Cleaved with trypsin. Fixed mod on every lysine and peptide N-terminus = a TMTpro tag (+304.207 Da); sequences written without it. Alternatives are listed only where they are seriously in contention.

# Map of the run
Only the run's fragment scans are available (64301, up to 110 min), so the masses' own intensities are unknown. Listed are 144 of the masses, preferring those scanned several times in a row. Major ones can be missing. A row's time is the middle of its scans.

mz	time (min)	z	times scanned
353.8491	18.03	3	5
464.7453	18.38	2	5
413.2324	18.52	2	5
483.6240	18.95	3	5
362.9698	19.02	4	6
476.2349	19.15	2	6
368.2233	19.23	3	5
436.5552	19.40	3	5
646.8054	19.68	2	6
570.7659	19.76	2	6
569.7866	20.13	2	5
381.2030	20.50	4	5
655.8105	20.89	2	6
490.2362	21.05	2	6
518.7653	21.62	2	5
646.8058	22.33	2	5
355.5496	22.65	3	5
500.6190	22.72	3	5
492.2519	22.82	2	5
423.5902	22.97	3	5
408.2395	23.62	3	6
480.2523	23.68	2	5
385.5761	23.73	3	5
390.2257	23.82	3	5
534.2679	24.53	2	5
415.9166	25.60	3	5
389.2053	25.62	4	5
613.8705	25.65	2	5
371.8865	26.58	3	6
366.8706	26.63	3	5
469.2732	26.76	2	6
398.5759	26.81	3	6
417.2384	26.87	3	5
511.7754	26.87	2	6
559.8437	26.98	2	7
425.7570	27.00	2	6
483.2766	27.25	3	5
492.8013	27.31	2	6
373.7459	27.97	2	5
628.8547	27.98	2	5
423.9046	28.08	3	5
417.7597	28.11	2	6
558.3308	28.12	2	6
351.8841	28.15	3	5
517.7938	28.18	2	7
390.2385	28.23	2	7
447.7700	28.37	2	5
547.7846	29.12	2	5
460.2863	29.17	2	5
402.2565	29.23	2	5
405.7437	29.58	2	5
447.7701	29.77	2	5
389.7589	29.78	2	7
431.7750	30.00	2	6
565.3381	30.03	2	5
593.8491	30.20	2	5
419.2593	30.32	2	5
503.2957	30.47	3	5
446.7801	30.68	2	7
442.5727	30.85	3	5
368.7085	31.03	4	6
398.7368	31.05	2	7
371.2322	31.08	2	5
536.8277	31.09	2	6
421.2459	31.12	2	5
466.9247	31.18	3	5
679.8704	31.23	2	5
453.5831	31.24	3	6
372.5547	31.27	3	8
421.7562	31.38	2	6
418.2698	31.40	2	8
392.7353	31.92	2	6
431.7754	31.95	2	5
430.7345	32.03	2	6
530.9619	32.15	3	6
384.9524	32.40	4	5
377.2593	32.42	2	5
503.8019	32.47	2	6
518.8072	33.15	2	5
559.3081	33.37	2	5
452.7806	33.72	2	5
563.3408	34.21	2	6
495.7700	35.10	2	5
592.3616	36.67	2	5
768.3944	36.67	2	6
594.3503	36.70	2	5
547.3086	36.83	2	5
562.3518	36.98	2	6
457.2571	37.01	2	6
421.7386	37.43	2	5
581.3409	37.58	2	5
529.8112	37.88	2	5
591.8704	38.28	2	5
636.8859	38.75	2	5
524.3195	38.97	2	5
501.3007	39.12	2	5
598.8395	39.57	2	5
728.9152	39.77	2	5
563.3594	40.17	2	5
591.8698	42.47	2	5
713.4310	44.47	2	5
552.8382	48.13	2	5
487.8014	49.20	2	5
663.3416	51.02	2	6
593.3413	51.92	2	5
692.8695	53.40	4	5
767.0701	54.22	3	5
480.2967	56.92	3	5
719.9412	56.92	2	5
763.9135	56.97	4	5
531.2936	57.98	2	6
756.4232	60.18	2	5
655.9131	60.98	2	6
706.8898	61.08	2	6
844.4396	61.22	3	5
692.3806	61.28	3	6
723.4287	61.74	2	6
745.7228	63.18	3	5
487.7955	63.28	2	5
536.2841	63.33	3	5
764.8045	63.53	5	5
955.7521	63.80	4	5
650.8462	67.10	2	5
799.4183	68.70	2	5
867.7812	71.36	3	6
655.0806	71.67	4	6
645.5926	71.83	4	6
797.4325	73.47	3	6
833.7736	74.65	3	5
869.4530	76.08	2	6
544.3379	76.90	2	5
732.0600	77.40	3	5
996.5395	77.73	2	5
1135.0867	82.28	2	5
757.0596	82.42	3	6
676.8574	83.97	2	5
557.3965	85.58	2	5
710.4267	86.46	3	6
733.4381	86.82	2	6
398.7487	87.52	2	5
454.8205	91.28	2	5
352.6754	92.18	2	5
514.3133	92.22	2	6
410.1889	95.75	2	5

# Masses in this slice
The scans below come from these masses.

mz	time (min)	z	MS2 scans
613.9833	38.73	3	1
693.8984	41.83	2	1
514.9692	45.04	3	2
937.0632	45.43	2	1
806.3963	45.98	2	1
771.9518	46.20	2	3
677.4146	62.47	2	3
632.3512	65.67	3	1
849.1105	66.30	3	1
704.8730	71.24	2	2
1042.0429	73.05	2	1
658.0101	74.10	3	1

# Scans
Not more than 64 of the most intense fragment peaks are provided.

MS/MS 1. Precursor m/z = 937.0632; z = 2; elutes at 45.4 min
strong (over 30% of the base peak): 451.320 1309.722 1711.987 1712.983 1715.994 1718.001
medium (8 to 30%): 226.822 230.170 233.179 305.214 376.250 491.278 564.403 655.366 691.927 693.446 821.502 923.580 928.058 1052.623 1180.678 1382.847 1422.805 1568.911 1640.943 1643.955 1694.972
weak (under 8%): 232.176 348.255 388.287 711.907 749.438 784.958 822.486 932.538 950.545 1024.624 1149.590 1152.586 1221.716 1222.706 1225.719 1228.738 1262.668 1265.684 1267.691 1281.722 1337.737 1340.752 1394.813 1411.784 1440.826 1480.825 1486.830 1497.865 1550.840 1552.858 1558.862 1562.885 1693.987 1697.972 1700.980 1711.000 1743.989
Peptide: ADKEQEIK
Conf.: confident
Peak identities: 451.32 -> y1 | 564.40 -> y2 | 693.45 -> y3 | 821.50 -> y4 | 950.55 -> y5 | 1382.85 -> y6 | 691.93 -> y6(2+) | 1497.87 -> y7 | 749.44 -> y7(2+) | 376.25 -> b1 | 491.28 -> b2 | 923.58 -> b3 | 1052.62 -> b4 | 1180.68 -> b5 | 1309.72 -> b6 | 655.37 -> b6(2+) | 1422.81 -> b7 | 711.91 -> b7(2+) | 932.54 -> y5-H2O | 348.26 -> a1 | 1024.62 -> a4 | 1281.72 -> a6 | 1394.81 -> a7 | 928.06 -> precursor-H2O(2+) | 305.21 -> intact tag

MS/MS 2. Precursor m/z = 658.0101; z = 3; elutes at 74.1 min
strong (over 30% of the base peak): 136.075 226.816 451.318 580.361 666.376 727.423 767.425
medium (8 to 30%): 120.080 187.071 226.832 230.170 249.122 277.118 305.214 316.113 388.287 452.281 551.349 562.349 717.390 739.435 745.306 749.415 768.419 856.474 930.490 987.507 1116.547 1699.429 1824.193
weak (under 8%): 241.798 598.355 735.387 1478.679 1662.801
Peptide: FVDTYGEEFEK
Conf.: confident
Peak identities: 451.32 -> y1 | 580.36 -> y2 | 727.42 -> y3 | 856.47 -> y4 | 452.28 -> b1 | 551.35 -> b2 | 666.38 -> b3 | 767.43 -> b4 | 930.49 -> b5 | 987.51 -> b6 | 1116.55 -> b7 | 562.35 -> y2-H2O | 749.42 -> b4-H2O | 187.07 -> internal-GE | 249.12 -> internal-EF-CO | 277.12 -> internal-EF | 316.11 -> internal-GEE | 120.08 -> imm(F) | 136.08 -> imm(Y) | 305.21 -> intact tag

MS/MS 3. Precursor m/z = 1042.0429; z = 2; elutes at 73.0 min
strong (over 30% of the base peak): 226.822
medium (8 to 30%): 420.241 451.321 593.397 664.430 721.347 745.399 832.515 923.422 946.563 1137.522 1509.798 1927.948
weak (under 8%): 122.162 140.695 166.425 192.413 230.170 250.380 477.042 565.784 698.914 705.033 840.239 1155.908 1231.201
Peptide: DWDAMVDNPAAAAK
Conf.: confident
Peak identities: 451.32 -> y1 | 593.40 -> y3 | 664.43 -> y4 | 832.52 -> y6 | 946.56 -> y7 | 420.24 -> b1 | 721.35 -> b3 | 923.42 -> b5 | 1137.52 -> b7

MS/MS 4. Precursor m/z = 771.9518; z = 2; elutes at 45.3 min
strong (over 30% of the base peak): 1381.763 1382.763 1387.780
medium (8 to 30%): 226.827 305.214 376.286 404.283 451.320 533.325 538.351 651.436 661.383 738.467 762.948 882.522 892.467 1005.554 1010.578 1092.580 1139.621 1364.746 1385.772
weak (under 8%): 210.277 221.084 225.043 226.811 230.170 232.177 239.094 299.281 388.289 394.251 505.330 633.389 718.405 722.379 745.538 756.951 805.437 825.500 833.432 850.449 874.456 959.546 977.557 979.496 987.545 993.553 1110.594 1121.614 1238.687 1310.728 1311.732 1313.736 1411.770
Peptide: VEQGSSISK
Conf.: confident
Peak identities: 451.32 -> y1 | 538.35 -> y2 | 651.44 -> y3 | 738.47 -> y4 | 825.50 -> y5 | 882.52 -> y6 | 1010.58 -> y7 | 1139.62 -> y8 | 404.28 -> b1 | 533.33 -> b2 | 661.38 -> b3 | 718.41 -> b4 | 805.44 -> b5 | 892.47 -> b6 | 1005.55 -> b7 | 1092.58 -> b8 | 993.55 -> y7-NH3 | 1121.61 -> y8-H2O | 874.46 -> b6-H2O | 987.55 -> b7-H2O | 376.29 -> a1 | 505.33 -> a2 | 633.39 -> a3 | 977.56 -> a7 | 762.95 -> precursor-H2O(2+) | 305.21 -> intact tag

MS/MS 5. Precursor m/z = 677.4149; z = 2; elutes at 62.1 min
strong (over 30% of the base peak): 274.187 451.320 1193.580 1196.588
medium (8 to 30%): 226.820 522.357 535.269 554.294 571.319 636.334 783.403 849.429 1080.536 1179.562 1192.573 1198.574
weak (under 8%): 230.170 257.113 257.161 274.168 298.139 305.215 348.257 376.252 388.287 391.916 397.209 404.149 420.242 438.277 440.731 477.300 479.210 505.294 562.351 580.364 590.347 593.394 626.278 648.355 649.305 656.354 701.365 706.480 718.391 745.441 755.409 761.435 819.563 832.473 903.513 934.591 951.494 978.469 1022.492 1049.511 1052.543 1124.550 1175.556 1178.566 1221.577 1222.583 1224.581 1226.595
Peptide: DDLLAAK
Conf.: probable
Could also be: DDLIAAK (unlikely)
Peak identities under the best match: 451.32 -> y1 | 522.36 -> y2 | 593.39 -> y3 | 706.48 -> y4 | 819.56 -> y5 | 934.59 -> y6 | 420.24 -> b1 | 535.27 -> b2 | 648.36 -> b3 | 761.44 -> b4 | 832.47 -> b5 | 903.51 -> b6 | 305.22 -> intact tag

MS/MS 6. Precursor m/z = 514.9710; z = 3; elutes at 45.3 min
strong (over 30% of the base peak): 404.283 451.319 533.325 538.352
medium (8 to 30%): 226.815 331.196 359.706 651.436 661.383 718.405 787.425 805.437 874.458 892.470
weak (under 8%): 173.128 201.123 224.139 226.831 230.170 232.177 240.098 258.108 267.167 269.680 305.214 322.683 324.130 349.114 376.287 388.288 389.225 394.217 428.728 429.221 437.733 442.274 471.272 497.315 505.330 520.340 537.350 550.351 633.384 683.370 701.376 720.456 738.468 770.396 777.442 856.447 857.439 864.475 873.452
Same neutral mass as scan 4, in a different charge state and at about the same time. Recurring here: that scan's b3, b4, b5, b6, y1, y2, y3 and y4.
Peptide: VEQGSSISK
Conf.: confident
Peak identities: 451.32 -> y1 | 538.35 -> y2 | 269.68 -> y2(2+) | 651.44 -> y3 | 738.47 -> y4 | 404.28 -> b1 | 533.33 -> b2 | 661.38 -> b3 | 718.41 -> b4 | 805.44 -> b5 | 892.47 -> b6 | 520.34 -> y2-H2O | 720.46 -> y4-H2O | 701.38 -> b4-NH3 | 787.43 -> b5-H2O | 874.46 -> b6-H2O | 376.29 -> a1 | 505.33 -> a2 | 633.38 -> a3 | 777.44 -> a5 | 864.48 -> a6 | 173.13 -> internal-SI-CO | 201.12 -> internal-SI | 240.10 -> internal-EQ-H2O | 258.11 -> internal-EQ | 305.21 -> intact tag

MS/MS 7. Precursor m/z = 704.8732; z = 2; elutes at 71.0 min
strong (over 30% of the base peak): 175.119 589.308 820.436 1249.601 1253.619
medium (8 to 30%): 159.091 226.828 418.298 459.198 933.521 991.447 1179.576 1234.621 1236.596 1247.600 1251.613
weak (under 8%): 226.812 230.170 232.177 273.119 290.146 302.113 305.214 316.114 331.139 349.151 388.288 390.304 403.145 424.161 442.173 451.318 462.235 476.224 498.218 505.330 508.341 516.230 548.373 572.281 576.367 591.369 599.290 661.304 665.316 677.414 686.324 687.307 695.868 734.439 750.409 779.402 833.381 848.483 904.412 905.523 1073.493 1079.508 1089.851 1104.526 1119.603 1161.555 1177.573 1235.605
Peptide: LSAEDIWDR
Conf.: confident
Peak identities: 175.12 -> y1 | 290.15 -> y2 | 476.22 -> y3 | 589.31 -> y4 | 833.38 -> y6 | 904.41 -> y7 | 991.45 -> y8 | 418.30 -> b1 | 505.33 -> b2 | 576.37 -> b3 | 820.44 -> b5 | 933.52 -> b6 | 1119.60 -> b7 | 1234.62 -> b8 | 273.12 -> y2-NH3 | 459.20 -> y3-NH3 | 572.28 -> y4-NH3 | 686.32 -> y5-H2O | 687.31 -> y5-NH3 | 390.30 -> a1 | 548.37 -> a3 | 905.52 -> a6 | 695.87 -> precursor-H2O(2+) | 302.11 -> internal-WD | 316.11 -> internal-AED | 403.15 -> internal-SAED | 159.09 -> imm(W) | 305.21 -> intact tag

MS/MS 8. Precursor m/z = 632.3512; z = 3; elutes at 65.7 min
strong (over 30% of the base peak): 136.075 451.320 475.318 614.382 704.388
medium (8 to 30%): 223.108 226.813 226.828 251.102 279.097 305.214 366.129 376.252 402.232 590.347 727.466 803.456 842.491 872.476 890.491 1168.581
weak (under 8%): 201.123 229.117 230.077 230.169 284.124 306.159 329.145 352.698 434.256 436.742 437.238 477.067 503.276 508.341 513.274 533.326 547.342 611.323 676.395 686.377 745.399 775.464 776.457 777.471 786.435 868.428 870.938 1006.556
Peptide: AVN[+0.9840]NVSYDIYK
Conf.: confident
Peak identities: 451.32 -> y1 | 614.38 -> y2 | 727.47 -> y3 | 842.49 -> y4 | 503.28 -> y5(2+) | 376.25 -> b1 | 475.32 -> b2 | 590.35 -> b3 | 704.39 -> b4 | 803.46 -> b5 | 890.49 -> b6 | 1168.58 -> b8 | 686.38 -> b4-H2O | 786.44 -> b5-NH3 | 872.48 -> b6-H2O | 676.40 -> a4 | 775.46 -> a5 | 201.12 -> internal-DI-CO | 223.11 -> internal-SY-CO | 229.12 -> internal-DI | 230.08 -> internal-N[+0.9840]N | 251.10 -> internal-SY | 279.10 -> internal-YD | 329.15 -> internal-VN[+0.9840]N | 366.13 -> internal-SYD | 136.08 -> imm(Y) | 305.21 -> intact tag

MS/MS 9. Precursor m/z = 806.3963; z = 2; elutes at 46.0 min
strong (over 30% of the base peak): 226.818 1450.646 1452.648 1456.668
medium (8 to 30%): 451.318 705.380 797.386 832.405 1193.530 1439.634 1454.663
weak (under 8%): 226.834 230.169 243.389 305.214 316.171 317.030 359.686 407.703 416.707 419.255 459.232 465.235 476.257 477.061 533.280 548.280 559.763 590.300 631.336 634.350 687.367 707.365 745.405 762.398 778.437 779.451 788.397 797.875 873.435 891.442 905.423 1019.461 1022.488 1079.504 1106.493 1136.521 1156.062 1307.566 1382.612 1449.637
Peptide: NSSGGPSMGGPGFR
Conf.: confident
Peak identities: 476.26 -> y4 | 533.28 -> y5 | 590.30 -> y6 | 905.42 -> y9 | 1019.46 -> y11 | 1106.49 -> y12 | 1193.53 -> y13 | 419.26 -> b1 | 707.37 -> b5 | 891.44 -> b7 | 1022.49 -> b8 | 1079.50 -> b9 | 1136.52 -> b10 | 459.23 -> y4-NH3 | 873.44 -> b7-H2O | 797.39 -> precursor-H2O(2+) | 797.88 -> precursor-NH3(2+) | 305.21 -> intact tag

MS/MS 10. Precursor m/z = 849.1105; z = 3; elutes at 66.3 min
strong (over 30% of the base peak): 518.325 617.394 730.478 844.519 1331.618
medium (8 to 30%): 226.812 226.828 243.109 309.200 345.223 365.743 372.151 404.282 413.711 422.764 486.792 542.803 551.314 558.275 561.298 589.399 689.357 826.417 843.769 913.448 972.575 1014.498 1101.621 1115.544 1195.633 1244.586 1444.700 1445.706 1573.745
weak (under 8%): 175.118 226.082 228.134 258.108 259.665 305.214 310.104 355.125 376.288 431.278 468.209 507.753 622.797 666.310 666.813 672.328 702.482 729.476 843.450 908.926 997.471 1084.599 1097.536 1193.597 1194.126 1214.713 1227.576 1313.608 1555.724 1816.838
Peptide: VNVLNQEISETTSHQSEGIR
Conf.: confident
Peak identities: 175.12 -> y1 | 345.22 -> y3 | 561.30 -> y5 | 689.36 -> y6 | 826.42 -> y7 | 413.71 -> y7(2+) | 913.45 -> y8 | 1014.50 -> y9 | 507.75 -> y9(2+) | 1115.54 -> y10 | 558.28 -> y10(2+) | 1244.59 -> y11 | 622.80 -> y11(2+) | 1331.62 -> y12 | 666.31 -> y12(2+) | 1444.70 -> y13 | 1573.75 -> y14 | 404.28 -> b1 | 518.33 -> b2 | 617.39 -> b3 | 730.48 -> b4 | 844.52 -> b5 | 972.58 -> b6 | 1101.62 -> b7 | 1214.71 -> b8 | 672.33 -> y6-NH3 | 997.47 -> y9-NH3 | 1097.54 -> y10-H2O | 1313.61 -> y12-H2O | 1555.72 -> y14-H2O | 1084.60 -> b7-NH3 | 376.29 -> a1 | 589.40 -> a3 | 702.48 -> a4 | 228.13 -> internal-LN | 243.11 -> internal-NQ | 258.11 -> internal-QE | 372.15 -> internal-NQE | 305.21 -> intact tag | 1445.71 -> y13 13C

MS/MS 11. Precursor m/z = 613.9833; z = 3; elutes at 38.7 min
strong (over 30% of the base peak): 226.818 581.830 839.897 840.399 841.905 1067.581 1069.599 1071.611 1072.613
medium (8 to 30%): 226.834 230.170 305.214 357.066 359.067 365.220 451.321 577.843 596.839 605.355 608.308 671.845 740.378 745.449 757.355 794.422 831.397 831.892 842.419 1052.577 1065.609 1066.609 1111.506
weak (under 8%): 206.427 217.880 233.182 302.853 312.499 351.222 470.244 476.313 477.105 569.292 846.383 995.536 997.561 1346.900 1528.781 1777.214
Peptide: GPNRPGEAGMAHWR
Conf.: probable
Peak identities: 569.29 -> y4 | 757.36 -> y6 | 1111.51 -> y10 | 365.22 -> b4(2+) | 671.85 -> b11(2+) | 740.38 -> b12(2+) | 608.31 -> precursor-NH3(3+) | 305.21 -> intact tag

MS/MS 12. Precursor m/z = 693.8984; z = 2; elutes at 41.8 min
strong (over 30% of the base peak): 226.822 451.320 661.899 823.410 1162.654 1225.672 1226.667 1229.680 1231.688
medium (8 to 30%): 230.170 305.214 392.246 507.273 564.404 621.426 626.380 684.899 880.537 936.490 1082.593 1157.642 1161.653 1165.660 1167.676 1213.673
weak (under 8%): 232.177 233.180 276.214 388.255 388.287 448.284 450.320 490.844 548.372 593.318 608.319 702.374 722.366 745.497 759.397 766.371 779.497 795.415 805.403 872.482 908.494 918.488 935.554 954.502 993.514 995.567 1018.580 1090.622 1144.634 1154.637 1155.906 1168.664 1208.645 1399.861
Peptide: M[+15.9949]NEAGIK
Conf.: probable
Peak identities: 451.32 -> y1 | 564.40 -> y2 | 621.43 -> y3 | 935.55 -> y6 | 766.37 -> b4 | 823.41 -> b5 | 936.49 -> b6 | 702.37 -> b4-CH4SO | 759.40 -> b5-CH4SO | 872.48 -> b6-CH4SO | 661.90 -> precursor-CH4SO(2+) | 684.90 -> precursor-H2O(2+) | 305.21 -> intact tag

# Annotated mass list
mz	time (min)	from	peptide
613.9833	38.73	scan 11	GPNRPGEAGMAHWR
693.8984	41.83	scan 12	M[+15.9949]NEAGIK
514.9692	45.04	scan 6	VEQGSSISK
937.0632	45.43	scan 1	ADKEQEIK
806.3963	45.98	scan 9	NSSGGPSMGGPGFR
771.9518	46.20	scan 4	VEQGSSISK
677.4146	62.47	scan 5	DDLLAAK
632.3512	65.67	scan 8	AVN[+0.9840]NVSYDIYK
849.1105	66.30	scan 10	VNVLNQEISETTSHQSEGIR
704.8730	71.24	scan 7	LSAEDIWDR
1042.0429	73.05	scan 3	DWDAMVDNPAAAAK
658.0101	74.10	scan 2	FVDTYGEEFEK